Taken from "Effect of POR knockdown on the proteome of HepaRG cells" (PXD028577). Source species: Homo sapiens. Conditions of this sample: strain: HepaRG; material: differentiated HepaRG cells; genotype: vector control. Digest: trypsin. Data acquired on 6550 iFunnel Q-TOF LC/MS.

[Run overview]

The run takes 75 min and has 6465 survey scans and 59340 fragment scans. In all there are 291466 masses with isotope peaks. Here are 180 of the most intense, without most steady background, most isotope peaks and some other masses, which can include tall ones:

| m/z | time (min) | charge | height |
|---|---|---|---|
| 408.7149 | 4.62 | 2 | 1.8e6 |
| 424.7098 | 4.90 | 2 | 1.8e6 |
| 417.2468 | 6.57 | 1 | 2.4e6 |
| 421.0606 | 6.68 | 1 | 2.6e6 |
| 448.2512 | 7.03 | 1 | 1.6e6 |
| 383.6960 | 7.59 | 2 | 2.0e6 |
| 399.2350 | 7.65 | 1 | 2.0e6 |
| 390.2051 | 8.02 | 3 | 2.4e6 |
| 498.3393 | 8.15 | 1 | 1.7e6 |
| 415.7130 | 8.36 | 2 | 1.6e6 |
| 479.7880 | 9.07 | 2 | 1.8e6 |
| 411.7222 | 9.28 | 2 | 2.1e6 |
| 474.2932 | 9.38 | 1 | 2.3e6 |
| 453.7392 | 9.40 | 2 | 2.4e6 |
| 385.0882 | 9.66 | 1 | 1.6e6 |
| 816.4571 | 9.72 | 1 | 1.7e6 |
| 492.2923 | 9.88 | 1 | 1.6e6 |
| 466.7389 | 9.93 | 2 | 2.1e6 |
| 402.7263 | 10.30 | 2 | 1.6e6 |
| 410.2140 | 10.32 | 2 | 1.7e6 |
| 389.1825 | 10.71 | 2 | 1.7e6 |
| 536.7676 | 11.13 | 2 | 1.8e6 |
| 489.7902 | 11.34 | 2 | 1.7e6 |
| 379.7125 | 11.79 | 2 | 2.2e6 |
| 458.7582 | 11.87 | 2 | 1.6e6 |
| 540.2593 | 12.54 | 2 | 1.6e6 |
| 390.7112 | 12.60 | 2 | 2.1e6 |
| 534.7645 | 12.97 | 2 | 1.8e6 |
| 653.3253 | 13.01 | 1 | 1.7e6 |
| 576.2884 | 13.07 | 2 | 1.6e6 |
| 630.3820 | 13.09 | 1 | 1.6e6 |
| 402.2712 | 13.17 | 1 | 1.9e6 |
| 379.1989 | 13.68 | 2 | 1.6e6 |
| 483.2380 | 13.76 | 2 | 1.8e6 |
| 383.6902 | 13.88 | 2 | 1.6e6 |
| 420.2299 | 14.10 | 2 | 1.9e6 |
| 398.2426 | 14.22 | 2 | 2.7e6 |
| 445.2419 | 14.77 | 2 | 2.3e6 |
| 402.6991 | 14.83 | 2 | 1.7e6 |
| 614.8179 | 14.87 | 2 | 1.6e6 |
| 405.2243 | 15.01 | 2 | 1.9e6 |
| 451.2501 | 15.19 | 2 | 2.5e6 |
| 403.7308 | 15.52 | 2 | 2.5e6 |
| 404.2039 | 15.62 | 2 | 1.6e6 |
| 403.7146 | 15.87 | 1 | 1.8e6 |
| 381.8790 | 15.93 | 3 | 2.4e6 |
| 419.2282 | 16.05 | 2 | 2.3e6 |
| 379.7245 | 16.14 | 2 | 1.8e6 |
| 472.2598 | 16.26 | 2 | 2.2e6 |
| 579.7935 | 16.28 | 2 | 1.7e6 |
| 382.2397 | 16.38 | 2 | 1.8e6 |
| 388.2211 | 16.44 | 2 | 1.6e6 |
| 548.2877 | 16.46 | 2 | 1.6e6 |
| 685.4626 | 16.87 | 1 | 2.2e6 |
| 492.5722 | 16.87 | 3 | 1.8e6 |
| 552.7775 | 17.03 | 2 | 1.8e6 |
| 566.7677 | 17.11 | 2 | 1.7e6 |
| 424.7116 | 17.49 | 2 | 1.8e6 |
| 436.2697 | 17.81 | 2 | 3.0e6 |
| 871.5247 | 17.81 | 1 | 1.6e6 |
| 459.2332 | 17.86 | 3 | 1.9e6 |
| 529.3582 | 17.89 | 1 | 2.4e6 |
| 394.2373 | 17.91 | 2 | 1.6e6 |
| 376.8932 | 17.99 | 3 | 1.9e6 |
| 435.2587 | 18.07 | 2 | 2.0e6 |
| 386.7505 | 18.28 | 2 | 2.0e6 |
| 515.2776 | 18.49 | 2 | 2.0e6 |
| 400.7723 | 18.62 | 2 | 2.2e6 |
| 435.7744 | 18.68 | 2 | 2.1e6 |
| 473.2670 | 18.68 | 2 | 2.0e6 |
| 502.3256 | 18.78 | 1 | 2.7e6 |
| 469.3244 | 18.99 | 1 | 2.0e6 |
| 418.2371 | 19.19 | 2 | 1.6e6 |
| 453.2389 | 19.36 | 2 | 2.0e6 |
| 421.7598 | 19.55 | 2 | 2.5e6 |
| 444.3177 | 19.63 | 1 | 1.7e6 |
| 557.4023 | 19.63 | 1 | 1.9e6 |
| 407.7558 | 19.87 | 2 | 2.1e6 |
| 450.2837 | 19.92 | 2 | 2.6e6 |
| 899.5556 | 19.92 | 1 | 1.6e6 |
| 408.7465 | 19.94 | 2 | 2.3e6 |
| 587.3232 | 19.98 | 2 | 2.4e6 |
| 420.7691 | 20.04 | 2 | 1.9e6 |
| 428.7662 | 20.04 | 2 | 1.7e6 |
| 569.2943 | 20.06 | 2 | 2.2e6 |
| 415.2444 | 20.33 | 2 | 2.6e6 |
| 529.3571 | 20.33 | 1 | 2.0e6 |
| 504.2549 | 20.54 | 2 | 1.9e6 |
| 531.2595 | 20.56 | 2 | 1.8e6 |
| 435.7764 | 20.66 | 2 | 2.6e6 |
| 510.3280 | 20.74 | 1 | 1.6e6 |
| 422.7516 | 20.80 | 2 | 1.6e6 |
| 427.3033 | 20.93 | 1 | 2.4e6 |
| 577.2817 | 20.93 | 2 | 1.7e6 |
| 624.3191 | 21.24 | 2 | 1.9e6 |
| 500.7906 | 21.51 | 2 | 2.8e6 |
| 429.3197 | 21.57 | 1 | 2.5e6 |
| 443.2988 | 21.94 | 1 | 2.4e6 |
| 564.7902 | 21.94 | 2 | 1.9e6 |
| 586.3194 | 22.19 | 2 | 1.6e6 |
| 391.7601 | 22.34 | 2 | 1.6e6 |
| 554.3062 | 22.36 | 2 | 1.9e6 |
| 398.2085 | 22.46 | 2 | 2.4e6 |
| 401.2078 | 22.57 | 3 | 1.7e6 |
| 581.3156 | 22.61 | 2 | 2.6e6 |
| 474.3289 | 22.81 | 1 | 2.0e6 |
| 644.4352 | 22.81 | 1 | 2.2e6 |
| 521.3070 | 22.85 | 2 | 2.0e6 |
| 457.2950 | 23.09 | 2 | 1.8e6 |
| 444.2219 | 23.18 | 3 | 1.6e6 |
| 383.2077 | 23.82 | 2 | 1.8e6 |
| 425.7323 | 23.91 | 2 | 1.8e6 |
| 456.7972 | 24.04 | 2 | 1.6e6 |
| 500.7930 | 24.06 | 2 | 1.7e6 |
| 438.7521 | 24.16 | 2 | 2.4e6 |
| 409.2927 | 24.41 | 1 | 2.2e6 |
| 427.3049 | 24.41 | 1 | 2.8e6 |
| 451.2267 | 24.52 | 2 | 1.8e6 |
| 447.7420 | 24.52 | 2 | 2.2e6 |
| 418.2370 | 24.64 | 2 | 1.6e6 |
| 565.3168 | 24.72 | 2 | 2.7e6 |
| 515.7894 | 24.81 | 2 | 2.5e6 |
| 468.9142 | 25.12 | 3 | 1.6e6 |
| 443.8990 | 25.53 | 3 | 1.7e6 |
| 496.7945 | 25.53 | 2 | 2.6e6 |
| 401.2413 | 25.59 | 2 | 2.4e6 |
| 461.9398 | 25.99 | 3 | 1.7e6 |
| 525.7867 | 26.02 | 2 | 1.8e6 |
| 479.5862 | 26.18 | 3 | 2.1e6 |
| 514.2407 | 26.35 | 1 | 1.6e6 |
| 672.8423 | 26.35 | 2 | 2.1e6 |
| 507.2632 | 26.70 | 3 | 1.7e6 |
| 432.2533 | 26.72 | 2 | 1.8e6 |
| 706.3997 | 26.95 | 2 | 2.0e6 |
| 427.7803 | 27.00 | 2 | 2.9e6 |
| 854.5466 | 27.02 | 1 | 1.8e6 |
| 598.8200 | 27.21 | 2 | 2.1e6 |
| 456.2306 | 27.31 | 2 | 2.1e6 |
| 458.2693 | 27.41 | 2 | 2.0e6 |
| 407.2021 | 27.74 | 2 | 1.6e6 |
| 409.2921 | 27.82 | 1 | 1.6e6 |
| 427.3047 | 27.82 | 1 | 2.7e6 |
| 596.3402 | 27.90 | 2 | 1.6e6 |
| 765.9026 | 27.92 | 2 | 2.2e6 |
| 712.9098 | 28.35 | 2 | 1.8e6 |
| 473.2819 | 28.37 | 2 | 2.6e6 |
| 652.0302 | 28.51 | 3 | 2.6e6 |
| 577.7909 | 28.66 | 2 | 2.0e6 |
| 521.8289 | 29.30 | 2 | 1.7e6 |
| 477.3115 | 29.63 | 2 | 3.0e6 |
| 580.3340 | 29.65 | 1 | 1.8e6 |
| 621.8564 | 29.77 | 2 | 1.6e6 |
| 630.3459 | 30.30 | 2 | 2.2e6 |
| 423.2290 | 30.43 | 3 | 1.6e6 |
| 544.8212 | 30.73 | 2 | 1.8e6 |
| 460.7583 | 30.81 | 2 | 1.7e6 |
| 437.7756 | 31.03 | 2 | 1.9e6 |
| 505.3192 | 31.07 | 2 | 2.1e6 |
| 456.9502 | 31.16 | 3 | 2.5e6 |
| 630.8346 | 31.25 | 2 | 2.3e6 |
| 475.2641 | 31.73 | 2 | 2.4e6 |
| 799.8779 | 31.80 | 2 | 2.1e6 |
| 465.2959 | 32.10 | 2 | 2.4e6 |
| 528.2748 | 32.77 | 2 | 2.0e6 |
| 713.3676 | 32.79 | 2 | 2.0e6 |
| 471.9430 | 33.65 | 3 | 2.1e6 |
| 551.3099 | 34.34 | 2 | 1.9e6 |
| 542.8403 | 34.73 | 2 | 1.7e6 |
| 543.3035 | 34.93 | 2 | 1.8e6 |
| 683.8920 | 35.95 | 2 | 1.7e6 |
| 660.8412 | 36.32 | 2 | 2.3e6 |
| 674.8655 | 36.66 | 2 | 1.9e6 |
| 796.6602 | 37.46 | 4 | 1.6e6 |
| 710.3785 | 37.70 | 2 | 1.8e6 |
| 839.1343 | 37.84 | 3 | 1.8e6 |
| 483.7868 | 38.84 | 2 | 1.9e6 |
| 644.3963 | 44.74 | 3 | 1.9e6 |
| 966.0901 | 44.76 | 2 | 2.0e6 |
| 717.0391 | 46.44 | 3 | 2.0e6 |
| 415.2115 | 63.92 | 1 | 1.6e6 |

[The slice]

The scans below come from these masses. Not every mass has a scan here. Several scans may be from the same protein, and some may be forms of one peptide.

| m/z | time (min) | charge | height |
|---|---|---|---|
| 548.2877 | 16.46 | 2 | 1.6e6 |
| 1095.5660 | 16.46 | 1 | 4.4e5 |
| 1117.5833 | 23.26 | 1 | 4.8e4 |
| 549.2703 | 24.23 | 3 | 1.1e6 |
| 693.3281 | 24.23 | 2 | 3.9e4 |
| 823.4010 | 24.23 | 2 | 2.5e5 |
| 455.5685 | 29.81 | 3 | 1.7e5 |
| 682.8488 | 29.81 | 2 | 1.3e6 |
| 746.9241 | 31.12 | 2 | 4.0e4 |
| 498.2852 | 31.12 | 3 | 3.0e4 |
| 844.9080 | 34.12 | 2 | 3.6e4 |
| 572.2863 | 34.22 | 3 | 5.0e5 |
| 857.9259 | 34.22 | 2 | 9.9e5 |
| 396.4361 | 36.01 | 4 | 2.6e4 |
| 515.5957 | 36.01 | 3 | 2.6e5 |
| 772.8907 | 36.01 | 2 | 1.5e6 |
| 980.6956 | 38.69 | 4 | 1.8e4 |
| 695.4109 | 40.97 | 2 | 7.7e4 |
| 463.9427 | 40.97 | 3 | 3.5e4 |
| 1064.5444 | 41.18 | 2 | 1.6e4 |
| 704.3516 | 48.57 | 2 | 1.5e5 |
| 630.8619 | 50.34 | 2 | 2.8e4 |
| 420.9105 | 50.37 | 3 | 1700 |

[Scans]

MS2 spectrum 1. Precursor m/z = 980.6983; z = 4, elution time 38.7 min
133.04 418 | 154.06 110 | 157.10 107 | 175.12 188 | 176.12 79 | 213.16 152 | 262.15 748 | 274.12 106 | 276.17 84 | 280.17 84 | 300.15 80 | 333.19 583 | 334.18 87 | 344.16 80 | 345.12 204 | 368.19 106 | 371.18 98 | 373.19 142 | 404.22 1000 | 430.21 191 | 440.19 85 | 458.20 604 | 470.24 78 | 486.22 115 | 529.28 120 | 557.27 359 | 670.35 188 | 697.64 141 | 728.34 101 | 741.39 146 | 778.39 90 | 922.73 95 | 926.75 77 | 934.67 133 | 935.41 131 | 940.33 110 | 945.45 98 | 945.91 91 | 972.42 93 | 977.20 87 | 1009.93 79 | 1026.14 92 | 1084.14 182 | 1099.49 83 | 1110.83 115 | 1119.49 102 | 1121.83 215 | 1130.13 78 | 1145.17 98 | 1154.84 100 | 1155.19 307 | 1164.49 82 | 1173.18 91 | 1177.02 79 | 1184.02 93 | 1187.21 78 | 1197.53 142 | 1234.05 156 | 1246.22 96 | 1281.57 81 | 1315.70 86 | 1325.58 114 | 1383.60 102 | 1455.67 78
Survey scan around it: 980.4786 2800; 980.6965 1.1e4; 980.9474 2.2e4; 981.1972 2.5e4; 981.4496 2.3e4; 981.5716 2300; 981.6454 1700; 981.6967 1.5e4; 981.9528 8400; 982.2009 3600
Likeliest peptide: SPC[+57.0215]IVLADADLDNAVEFAHHGVFYHQGQC[+47.9847]C[+57.0215]IAASR
Posterior probability: 30%
Alternatives: none
Peak labels:
mz,ion
175.12,y1
262.15,y2
333.19,y3
404.22,y4
1009.93,y17++
1325.58,y23++
1084.14,y29+++
1121.83,y30+++
1154.84,y31+++
934.67,y33++++
345.12,b3
458.20,b4
557.27,b5
670.35,b6
741.39,b7
1455.67,b14
440.19,b4-H2O
157.10,a2
430.21,a4
529.28,a5
213.16,internal-IV
300.15,internal-LAD
373.19,internal-C[+57.0215]IV
470.24,internal-PC[+57.0215]IV
133.04,immonium C(cam)

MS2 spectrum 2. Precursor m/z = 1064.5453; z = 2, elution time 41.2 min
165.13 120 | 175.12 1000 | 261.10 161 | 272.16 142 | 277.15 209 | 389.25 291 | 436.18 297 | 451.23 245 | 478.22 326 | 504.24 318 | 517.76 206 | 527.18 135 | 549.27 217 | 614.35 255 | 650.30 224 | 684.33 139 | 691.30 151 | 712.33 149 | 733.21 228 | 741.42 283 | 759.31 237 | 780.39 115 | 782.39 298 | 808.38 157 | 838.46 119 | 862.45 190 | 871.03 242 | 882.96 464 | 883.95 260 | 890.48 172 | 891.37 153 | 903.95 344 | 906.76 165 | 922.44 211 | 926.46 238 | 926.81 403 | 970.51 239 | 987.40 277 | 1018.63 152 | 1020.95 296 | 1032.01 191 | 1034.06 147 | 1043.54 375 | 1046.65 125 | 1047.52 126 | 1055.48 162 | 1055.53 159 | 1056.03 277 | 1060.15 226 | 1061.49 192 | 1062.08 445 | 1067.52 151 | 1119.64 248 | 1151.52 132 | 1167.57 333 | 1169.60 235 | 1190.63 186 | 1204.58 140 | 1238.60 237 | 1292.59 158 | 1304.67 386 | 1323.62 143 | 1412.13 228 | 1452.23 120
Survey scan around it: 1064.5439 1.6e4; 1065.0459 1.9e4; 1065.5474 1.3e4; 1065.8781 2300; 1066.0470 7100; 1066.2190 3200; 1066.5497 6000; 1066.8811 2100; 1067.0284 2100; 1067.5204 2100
Likeliest peptide: LYSNAYLNDLAGC[+57.0215]IK[+43.0058]TLR
Posterior probability: 60%
Alternatives: none
Peak labels:
mz,ion
175.12,y1
389.25,y3
890.48,y7
882.96,y15++
926.46,y16++
277.15,b2
478.22,b4
549.27,b5
712.33,b6
1167.57,b10
1238.60,b11
808.38,b7-NH3
922.44,b8-NH3
684.33,a6
1055.53,precursor-H2O++
1056.03,precursor-NH3++
436.18,internal-YSNA

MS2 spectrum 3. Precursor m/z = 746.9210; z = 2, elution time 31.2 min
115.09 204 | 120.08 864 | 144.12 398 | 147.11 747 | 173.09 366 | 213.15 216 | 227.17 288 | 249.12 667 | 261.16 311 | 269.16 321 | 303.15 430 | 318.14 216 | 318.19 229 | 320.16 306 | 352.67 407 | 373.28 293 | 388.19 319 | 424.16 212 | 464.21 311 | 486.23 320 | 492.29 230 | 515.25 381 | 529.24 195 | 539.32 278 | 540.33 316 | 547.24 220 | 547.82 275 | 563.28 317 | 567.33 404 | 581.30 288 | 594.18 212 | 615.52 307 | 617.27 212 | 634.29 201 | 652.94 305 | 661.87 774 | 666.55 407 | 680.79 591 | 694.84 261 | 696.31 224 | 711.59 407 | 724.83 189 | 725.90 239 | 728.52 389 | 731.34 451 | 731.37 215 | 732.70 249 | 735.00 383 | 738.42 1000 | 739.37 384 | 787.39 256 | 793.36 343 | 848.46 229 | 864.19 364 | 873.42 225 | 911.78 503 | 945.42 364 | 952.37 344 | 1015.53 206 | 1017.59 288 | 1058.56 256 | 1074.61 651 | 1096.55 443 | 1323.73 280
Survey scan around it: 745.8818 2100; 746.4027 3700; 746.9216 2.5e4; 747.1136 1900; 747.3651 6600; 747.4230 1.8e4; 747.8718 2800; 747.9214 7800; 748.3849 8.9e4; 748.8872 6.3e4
Likeliest peptide: VAFTGSTEVGK[+43.0058]LIK
Posterior probability: 45%
Alternatives: VAFTGSTEVGKLIK[+43.0058] [40%]
The doubt is over which residue is modified.
Peak labels, taking the likeliest candidate:
mz,ion
147.11,y1
373.28,y3
1017.59,y9
1074.61,y10
661.87,y12++
318.19,b3
563.28,b6
793.36,b8
738.42,precursor-NH3++
120.08,immonium F

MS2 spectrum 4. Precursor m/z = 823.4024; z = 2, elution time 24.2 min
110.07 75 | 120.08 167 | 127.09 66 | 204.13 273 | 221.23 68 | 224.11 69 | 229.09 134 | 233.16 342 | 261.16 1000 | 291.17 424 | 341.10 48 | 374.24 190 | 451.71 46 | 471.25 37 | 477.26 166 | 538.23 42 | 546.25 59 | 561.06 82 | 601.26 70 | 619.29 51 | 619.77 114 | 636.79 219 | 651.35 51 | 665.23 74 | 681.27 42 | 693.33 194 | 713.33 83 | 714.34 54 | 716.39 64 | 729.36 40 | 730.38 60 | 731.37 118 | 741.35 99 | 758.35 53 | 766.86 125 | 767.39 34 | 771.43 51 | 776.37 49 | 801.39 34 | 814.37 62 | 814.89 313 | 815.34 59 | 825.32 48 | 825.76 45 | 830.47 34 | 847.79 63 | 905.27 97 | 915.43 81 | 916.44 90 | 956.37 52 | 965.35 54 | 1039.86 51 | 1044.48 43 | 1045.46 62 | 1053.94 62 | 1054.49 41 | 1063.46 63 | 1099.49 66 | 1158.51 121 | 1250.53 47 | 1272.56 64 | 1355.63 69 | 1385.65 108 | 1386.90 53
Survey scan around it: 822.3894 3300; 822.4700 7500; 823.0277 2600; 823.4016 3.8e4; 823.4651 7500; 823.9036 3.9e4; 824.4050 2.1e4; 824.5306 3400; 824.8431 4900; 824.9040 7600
Likeliest peptide: IFINNEWHDSVSGK
Posterior probability: 99%
Alternatives: none
Peak labels:
mz,ion
204.13,y2
291.17,y3
477.26,y5
729.36,y7
915.43,y8
1044.48,y9
1158.51,y10
1272.56,y11
636.79,y11++
1385.65,y12
693.33,y12++
766.86,y13++
261.16,b2
374.24,b3
731.37,b6
1355.63,b11
758.35,y13-NH3++
471.25,b4-NH3
714.34,b6-NH3
713.33,b12-NH3++
741.35,b13-H2O++
233.16,a2
814.89,precursor-NH3++
229.09,internal-NN
110.07,immonium H
120.08,immonium F
916.44,y8 isotope

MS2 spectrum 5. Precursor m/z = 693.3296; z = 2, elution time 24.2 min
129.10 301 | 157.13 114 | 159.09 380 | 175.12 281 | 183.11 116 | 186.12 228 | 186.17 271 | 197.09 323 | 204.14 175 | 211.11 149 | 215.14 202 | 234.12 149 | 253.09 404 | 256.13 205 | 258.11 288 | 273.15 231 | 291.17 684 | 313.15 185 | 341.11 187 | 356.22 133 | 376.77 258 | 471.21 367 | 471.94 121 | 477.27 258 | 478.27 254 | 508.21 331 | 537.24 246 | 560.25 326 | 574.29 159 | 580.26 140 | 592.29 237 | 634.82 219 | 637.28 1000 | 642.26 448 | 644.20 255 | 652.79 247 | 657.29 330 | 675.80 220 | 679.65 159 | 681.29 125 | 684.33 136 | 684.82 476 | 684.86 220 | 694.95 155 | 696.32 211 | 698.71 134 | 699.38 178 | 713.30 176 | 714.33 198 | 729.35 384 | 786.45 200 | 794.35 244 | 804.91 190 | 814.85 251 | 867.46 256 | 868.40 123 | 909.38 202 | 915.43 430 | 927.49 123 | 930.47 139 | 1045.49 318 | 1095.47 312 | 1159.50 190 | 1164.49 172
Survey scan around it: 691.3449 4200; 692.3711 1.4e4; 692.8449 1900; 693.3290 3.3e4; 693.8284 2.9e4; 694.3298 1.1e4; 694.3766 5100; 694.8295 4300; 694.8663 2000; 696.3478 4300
Relative to scan 4, this peptide measures about 260.15 Da lighter. The two peak together, so the shorter may have broken off the longer in the ion source. Shared peaks include that scan's y2, y3, y5, y7 and y8. Moved by the same mass: that scan's b6 to 471.21 (b4 here), b11 to 1095.47 (b9 here).
Likeliest peptide: INNEWHDSVSGK
Posterior probability: 98%
Alternatives: none
Peak labels:
mz,ion
204.14,y2
291.17,y3
477.27,y5
592.29,y6
729.35,y7
915.43,y8
471.21,b4
657.29,b5
794.35,b6
909.38,b7
1095.47,b9
129.10,y1-H2O
186.12,y2-H2O
273.15,y3-H2O
574.29,y6-H2O
211.11,b2-NH3
1164.49,b10-H2O
684.33,precursor-H2O++
684.82,precursor-NH3++
159.09,immonium W

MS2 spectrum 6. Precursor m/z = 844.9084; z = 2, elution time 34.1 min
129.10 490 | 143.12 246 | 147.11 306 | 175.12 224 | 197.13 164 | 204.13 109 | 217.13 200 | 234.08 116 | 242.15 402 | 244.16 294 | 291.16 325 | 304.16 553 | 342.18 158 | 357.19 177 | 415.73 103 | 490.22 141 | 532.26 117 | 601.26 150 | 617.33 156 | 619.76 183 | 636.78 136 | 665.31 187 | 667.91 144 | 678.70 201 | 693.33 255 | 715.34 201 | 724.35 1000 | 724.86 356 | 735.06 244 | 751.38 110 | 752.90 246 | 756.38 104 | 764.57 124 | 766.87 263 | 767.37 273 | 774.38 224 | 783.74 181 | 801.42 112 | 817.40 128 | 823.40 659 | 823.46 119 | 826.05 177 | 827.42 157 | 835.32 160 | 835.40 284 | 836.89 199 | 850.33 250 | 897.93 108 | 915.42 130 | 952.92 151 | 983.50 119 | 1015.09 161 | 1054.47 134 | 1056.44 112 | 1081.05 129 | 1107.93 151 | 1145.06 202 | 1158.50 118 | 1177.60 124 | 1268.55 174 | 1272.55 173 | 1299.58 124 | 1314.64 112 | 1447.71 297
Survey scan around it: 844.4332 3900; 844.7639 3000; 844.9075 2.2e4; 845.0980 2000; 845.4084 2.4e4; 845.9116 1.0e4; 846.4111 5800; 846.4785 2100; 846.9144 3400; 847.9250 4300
Compared with scan 4, this peptide measures about 43.01 Da heavier. Recurring here: that scan's y2, y3, y8, y10, y11, y11++, y12++ and y13++. Moved by the same mass: that scan's b2 to 304.16, b6 to 774.38.
Likeliest peptide: [+43.0058]-IFINNEWHDSVSGK
Posterior probability: 85%
Alternatives: none
Peak labels:
mz,ion
147.11,y1
204.13,y2
291.16,y3
915.42,y8
1158.50,y10
1272.55,y11
636.78,y11++
693.33,y12++
766.87,y13++
304.16,b2
774.38,b6
1299.58,b10
756.38,b6-H2O
129.10,a1
342.18,internal-INN
767.37,y13++ isotope

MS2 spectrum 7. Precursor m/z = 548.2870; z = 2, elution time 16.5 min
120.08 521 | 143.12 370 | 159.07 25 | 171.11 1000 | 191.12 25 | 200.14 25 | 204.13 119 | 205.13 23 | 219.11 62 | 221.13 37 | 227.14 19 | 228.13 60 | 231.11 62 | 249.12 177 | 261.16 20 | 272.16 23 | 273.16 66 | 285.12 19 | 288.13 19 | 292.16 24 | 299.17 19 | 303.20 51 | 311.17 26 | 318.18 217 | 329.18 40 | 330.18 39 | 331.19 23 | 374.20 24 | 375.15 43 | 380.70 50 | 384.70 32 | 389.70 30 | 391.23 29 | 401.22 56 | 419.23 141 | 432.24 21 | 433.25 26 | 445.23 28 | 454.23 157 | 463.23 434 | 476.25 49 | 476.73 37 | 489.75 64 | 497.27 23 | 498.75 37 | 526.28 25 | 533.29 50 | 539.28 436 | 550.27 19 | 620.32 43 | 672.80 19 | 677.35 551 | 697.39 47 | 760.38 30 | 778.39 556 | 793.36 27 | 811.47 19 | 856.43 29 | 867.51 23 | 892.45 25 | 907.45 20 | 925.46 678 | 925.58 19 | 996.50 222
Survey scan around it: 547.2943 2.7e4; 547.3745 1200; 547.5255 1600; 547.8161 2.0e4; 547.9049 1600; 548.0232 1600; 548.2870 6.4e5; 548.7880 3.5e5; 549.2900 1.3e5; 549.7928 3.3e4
Likeliest peptide: VAFTGSTEVGK
Posterior probability: 99%
Alternatives: none
Peak labels:
mz,ion
204.13,y2
303.20,y3
432.24,y4
533.29,y5
620.32,y6
677.35,y7
778.39,y8
389.70,y8++
925.46,y9
463.23,y9++
996.50,y10
498.75,y10++
171.11,b2
318.18,b3
419.23,b4
476.25,b5
793.36,b8
892.45,b9
760.38,y8-H2O
907.45,y9-H2O
454.23,y9-H2O++
489.75,y10-H2O++
401.22,b4-H2O
143.12,a2
391.23,a4
539.28,precursor-H2O++
191.12,internal-AF-CO
219.11,internal-AF
221.13,internal-FT-CO
231.11,internal-FT-H2O
249.12,internal-FT
375.15,internal-GSTE
120.08,immonium F

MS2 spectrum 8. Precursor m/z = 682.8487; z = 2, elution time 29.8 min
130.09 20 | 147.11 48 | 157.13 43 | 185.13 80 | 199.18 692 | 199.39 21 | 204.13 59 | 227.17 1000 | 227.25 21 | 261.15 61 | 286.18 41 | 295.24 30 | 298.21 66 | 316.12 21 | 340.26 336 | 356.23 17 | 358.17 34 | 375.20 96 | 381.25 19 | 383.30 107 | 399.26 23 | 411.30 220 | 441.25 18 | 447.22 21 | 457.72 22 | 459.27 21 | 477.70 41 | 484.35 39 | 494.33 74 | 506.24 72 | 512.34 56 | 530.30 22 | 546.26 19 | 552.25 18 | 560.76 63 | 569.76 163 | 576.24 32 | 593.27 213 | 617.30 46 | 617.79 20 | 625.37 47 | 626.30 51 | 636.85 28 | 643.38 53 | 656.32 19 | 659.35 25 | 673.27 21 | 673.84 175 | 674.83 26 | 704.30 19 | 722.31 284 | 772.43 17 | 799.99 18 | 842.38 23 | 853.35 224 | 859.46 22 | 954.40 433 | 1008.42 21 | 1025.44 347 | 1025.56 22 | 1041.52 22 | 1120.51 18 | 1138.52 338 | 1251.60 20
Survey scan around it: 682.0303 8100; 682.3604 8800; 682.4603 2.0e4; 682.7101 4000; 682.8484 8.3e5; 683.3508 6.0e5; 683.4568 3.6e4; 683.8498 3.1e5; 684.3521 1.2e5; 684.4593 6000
Likeliest peptide: LLLATMESMNGGK
Posterior probability: 99%
Alternatives: none
Peak labels:
mz,ion
147.11,y1
204.13,y2
261.15,y3
375.20,y4
506.24,y5
593.27,y6
722.31,y7
853.35,y8
954.40,y9
477.70,y9++
1025.44,y10
1138.52,y11
569.76,y11++
1251.60,y12
626.30,y12++
227.17,b2
340.26,b3
411.30,b4
512.34,b5
643.38,b6
772.43,b7
859.46,b8
130.09,y1-NH3
358.17,y4-NH3
576.24,y6-NH3
704.30,y7-H2O
1008.42,y10-NH3
1120.51,y11-H2O
560.76,y11-H2O++
617.30,y12-H2O++
617.79,y12-NH3++
494.33,b5-H2O
625.37,b6-H2O
199.18,a2
383.30,a4
484.35,a5
673.84,precursor-H2O++
286.18,internal-LAT
298.21,internal-LLA
399.26,internal-LLAT

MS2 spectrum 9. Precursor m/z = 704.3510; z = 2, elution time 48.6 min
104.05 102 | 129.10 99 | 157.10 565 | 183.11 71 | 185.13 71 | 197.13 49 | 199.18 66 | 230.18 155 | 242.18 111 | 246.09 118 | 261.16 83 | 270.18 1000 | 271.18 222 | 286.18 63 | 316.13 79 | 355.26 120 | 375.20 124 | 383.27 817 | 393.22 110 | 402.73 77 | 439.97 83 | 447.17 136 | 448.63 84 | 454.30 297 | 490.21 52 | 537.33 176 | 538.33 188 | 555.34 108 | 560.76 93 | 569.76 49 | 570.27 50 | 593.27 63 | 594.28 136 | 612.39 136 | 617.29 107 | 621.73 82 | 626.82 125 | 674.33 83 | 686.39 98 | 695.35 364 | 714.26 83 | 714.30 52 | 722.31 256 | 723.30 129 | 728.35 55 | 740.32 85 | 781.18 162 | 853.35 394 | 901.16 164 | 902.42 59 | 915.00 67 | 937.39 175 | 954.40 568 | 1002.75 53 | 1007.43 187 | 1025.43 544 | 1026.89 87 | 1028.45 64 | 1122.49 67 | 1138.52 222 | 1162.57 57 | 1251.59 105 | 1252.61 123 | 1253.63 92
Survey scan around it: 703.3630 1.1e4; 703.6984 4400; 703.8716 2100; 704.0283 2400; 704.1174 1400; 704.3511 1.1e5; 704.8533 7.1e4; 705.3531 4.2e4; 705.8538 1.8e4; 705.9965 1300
Against scan 8, the neutral mass is about 43.00 Da heavier. Recurring here: that scan's y6, y7, y8, y9, y10, y11, y11++ and y12. Moved by the same mass: that scan's b2 to 270.18, b3 to 383.27, b4 to 454.30, b5 to 555.34, b6 to 686.39.
Likeliest peptide: [+43.0058]-LLLATMESMNGGK
Posterior probability: 90%
Alternatives: none
Peak labels:
mz,ion
261.16,y3
375.20,y4
593.27,y6
722.31,y7
853.35,y8
954.40,y9
1025.43,y10
1138.52,y11
569.76,y11++
1251.59,y12
157.10,b1
270.18,b2
383.27,b3
454.30,b4
555.34,b5
686.39,b6
1007.43,y10-H2O
560.76,y11-H2O++
617.29,y12-H2O++
537.33,b5-H2O
129.10,a1
355.26,a3
695.35,precursor-H2O++
185.13,internal-LA
246.09,internal-MN
286.18,internal-LAT
104.05,immonium M
570.27,y11++ isotope
1252.61,y12 isotope

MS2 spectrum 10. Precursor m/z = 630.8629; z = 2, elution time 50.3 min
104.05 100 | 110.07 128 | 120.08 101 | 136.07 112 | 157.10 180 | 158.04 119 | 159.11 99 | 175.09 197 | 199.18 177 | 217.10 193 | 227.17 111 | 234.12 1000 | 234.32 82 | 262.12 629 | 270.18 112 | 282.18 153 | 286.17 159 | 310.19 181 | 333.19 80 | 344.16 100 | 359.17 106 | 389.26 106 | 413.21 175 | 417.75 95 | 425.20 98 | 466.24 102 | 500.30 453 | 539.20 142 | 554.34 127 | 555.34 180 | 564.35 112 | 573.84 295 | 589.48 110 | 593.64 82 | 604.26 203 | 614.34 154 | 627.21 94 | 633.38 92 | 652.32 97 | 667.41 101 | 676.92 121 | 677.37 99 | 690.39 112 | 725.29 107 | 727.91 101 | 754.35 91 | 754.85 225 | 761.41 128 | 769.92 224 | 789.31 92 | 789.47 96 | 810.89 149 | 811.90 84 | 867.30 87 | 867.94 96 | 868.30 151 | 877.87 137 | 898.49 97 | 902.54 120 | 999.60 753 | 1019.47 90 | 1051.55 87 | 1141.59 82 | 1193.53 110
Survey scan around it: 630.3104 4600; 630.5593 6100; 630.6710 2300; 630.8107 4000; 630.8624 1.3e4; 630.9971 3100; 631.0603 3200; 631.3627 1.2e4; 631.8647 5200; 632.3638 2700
Likeliest peptide: NFPLVMLIWK
Posterior probability: 99%
Alternatives: none
Peak labels:
mz,ion
333.19,y2
690.39,y5
789.47,y6
902.54,y7
999.60,y8
500.30,y8++
573.84,y9++
262.12,b2
359.17,b3
234.12,a2
104.05,immonium M
120.08,immonium F

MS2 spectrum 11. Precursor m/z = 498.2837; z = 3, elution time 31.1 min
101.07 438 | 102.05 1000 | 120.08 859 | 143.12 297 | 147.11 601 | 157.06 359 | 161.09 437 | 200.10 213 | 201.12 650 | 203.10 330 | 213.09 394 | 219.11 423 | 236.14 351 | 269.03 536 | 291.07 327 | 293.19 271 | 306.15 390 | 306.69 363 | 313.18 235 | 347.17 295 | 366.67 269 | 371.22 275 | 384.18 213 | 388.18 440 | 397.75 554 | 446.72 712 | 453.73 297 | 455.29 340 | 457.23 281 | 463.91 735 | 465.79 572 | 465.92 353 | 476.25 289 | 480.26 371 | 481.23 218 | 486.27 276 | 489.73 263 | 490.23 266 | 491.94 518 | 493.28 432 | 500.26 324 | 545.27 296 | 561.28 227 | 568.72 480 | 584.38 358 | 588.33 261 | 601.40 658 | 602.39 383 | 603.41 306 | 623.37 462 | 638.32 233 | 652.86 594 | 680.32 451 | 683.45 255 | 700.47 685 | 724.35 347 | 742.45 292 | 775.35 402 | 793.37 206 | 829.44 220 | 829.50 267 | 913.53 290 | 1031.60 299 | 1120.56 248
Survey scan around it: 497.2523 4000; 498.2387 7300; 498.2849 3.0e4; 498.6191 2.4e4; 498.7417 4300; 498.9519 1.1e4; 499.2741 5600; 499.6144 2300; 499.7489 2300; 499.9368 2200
Compared with scan 7, the neutral mass is about 397.27 Da heavier. The peaks in common include that scan's b5 and b8. Shifted by that mass, divided by the ion's charge: that scan's y2 to 601.40 (y5 here), y3 to 700.47 (y6 here), y4 to 829.50 (y7 here), y8++ to 588.33 (y11++ here).
Likeliest peptide: VAFTGSTEVGKLIK[+43.0058]
Posterior probability: 65%
Alternatives: VAFTGSTEVGK[+43.0058]LIK [25%]
The doubt is over which residue is modified.
Peak labels, taking the likeliest candidate:
mz,ion
601.40,y5
700.47,y6
829.50,y7
465.79,y8++
588.33,y11++
476.25,b5
793.37,b8
584.38,y5-NH3
683.45,y6-NH3
913.53,y8-NH3
652.86,y12-H2O++
545.27,b6-H2O
775.35,b8-H2O
143.12,a2
306.15,internal-FTG
102.05,immonium E
120.08,immonium F

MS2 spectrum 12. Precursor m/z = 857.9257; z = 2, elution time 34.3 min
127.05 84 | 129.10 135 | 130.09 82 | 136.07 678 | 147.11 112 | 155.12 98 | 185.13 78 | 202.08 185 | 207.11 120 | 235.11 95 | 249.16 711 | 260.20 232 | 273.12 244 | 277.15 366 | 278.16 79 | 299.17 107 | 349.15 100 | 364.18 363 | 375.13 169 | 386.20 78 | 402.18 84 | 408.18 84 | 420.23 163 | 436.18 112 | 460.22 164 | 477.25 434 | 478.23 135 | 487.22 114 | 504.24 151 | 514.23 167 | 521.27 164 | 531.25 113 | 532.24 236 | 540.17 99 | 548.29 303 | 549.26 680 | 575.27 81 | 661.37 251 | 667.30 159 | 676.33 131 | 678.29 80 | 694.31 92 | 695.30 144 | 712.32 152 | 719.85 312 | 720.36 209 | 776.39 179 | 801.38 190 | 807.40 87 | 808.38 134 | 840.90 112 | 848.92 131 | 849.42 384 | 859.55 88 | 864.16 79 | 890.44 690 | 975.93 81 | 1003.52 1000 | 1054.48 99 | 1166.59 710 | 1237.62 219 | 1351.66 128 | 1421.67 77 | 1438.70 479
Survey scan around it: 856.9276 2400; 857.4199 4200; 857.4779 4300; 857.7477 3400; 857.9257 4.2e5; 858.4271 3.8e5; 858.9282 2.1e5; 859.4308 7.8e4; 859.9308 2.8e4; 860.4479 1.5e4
Likeliest peptide: LYSNAYLNDLAGC[+57.0215]IK
Posterior probability: 99%
Alternatives: none
Peak labels:
mz,ion
147.11,y1
260.20,y2
420.23,y3
477.25,y4
548.29,y5
661.37,y6
776.39,y7
890.44,y8
1003.52,y9
1166.59,y10
1237.62,y11
1351.66,y12
676.33,y12++
1438.70,y13
719.85,y13++
801.38,y14++
277.15,b2
364.18,b3
478.23,b4
549.26,b5
712.32,b6
1054.48,b9
129.10,y1-H2O
130.09,y1-NH3
1421.67,y13-NH3
460.22,b4-H2O
531.25,b5-H2O
532.24,b5-NH3
694.31,b6-H2O
695.30,b6-NH3
807.40,b7-H2O
808.38,b7-NH3
249.16,a2
521.27,a5
848.92,precursor-H2O++
849.42,precursor-NH3++
185.13,internal-LA
202.08,internal-SN
207.11,internal-AY-CO
235.11,internal-AY
273.12,internal-SNA
349.15,internal-NAY
436.18,internal-YSNA
136.07,immonium Y

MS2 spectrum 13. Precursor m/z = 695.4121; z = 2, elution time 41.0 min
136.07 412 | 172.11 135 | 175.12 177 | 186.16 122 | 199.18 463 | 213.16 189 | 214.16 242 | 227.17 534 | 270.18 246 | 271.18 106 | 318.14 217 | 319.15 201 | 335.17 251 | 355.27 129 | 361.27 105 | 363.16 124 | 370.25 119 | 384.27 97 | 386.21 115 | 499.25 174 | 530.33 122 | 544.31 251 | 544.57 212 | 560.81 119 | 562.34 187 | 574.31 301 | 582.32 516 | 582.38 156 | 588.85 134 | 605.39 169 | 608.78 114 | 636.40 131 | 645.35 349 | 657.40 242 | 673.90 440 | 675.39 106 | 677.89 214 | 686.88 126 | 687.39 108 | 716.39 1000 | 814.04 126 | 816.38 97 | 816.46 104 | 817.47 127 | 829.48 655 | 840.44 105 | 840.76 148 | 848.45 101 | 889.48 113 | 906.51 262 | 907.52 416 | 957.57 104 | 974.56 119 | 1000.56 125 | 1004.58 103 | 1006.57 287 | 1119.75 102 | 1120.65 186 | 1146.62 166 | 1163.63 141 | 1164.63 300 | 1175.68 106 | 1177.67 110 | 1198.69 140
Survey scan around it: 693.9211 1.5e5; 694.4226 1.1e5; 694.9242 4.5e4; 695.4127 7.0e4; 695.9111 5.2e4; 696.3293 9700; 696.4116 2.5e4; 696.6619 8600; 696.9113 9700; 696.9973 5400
Likeliest peptide: LLYK[+43.0058]LADLIER
Posterior probability: 90%
Alternatives: none
Peak labels:
mz,ion
175.12,y1
530.33,y4
645.35,y5
716.39,y6
829.48,y7
1000.56,y8
1163.63,y9
582.32,y9++
227.17,b2
1146.62,y9-NH3
544.31,b4-NH3
657.40,b5-NH3
1198.69,b10-NH3
199.18,a2
686.88,precursor-NH3++
136.07,immonium Y

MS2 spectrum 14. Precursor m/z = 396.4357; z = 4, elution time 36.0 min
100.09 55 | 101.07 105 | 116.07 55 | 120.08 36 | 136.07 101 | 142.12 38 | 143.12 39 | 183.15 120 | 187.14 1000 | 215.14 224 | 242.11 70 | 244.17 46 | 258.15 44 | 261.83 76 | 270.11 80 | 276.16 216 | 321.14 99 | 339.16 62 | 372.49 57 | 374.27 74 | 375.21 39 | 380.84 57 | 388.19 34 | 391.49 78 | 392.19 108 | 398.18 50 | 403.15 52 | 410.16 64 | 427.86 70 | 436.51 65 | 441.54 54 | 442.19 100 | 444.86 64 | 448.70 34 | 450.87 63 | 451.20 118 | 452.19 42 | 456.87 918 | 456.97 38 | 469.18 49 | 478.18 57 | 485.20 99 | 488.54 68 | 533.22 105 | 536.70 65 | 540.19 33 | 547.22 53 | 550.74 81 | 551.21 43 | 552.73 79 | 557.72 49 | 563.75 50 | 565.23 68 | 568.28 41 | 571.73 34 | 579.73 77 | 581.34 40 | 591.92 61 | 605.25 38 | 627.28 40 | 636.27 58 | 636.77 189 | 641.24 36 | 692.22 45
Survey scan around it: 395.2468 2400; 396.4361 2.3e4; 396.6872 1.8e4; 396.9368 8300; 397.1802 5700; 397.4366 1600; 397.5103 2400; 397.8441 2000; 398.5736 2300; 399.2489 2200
Likeliest peptide: no confident match

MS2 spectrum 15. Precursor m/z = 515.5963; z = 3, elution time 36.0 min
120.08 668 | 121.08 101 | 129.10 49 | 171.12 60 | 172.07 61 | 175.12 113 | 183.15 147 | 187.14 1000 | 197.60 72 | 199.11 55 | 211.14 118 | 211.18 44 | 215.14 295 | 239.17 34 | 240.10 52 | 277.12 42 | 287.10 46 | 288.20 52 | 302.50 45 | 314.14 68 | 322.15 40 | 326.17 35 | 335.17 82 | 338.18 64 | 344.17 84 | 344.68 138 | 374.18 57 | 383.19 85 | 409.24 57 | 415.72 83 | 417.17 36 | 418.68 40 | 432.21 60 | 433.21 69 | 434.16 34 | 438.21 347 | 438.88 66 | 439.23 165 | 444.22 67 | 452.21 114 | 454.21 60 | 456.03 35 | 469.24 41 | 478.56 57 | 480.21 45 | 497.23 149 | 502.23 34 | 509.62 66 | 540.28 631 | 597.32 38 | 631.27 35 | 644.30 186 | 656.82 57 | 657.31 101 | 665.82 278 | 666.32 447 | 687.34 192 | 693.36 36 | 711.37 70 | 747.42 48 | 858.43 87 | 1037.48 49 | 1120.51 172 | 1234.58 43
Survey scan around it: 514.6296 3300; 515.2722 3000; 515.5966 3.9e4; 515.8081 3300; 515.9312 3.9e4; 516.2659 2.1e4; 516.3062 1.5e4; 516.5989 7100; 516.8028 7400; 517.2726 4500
Likeliest peptide: TIPIDGNFFTYTR
Posterior probability: 99%
Alternatives: none
Peak labels:
mz,ion
175.12,y1
439.23,y3
540.28,y4
687.34,y5
344.17,y5++
1120.51,y9
665.82,y11++
444.22,y11+++
215.14,b2
597.32,b6
711.37,b7
858.43,b8
335.17,y5-H2O++
656.82,y11-H2O++
657.31,y11-NH3++
693.36,b7-H2O
187.14,a2
172.07,internal-GN
183.15,internal-IP-CO
211.14,internal-IP
287.10,internal-DGN
326.17,internal-PID
383.19,internal-PIDG
434.16,internal-DGNF
497.23,internal-PIDGN
644.30,internal-PIDGNF
120.08,immonium F
666.32,y11++ isotope

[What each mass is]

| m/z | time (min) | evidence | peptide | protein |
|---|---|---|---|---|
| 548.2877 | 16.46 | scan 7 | VAFTGSTEVGK | ALDH1A1 |
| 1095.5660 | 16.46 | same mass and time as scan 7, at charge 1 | VAFTGSTEVGK | ALDH1A1 |
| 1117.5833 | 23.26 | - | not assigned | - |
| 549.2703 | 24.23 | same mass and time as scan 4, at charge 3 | IFINNEWHDSVSGK | ALDH1A1 |
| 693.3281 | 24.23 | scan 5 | INNEWHDSVSGK | ALDH1A1 |
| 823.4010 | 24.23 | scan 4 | IFINNEWHDSVSGK | ALDH1A1 |
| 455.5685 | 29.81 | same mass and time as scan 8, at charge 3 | LLLATMESMNGGK | ALDH1A1 |
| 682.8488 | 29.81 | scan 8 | LLLATMESMNGGK | ALDH1A1 |
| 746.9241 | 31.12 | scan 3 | VAFTGSTEVGK[+43.0058]LIK (site uncertain) | ALDH1A1 |
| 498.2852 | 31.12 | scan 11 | VAFTGSTEVGKLIK[+43.0058] (site uncertain) | ALDH1A1 |
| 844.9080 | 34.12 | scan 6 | [+43.0058]-IFINNEWHDSVSGK | ALDH1A1 |
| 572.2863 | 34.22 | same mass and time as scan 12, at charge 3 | LYSNAYLNDLAGC[+57.0215]IK | ALDH1A1 |
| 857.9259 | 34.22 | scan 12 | LYSNAYLNDLAGC[+57.0215]IK | ALDH1A1 |
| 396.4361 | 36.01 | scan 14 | not assigned | - |
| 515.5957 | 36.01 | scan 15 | TIPIDGNFFTYTR | ALDH1A1 |
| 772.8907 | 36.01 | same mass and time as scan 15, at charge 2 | TIPIDGNFFTYTR | ALDH1A1 |
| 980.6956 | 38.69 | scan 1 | SPC[+57.0215]IVLADADLDNAVEFAHHGVFYHQGQC[+47.9847]C[+57.0215]IAASR (only a guess) | ALDH1A1, if the peptide is right |
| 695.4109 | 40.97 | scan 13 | LLYK[+43.0058]LADLIER | ALDH1A1 |
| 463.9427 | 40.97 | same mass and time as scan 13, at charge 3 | LLYK[+43.0058]LADLIER | ALDH1A1 |
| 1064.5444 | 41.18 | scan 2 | LYSNAYLNDLAGC[+57.0215]IK[+43.0058]TLR (uncertain) | ALDH1A1, if the peptide is right |
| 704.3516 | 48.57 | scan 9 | [+43.0058]-LLLATMESMNGGK | ALDH1A1 |
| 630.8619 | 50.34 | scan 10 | NFPLVMLIWK | ALDH1A1 |
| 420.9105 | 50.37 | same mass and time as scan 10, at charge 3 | NFPLVMLIWK | ALDH1A1 |

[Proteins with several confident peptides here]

- Scans 3, 4, 5, 6, 7, 8, 9, 10, 11, 12, 13 and 15: 9 peptides of Aldehyde dehydrogenase 1A1 (ALDH1A1, P00352). These scans cover residues 23-36, 88-98, 101-128, 144-156, 170-179 and 242-255 of its 501 residues. Scans 1 and 2 may belong here too.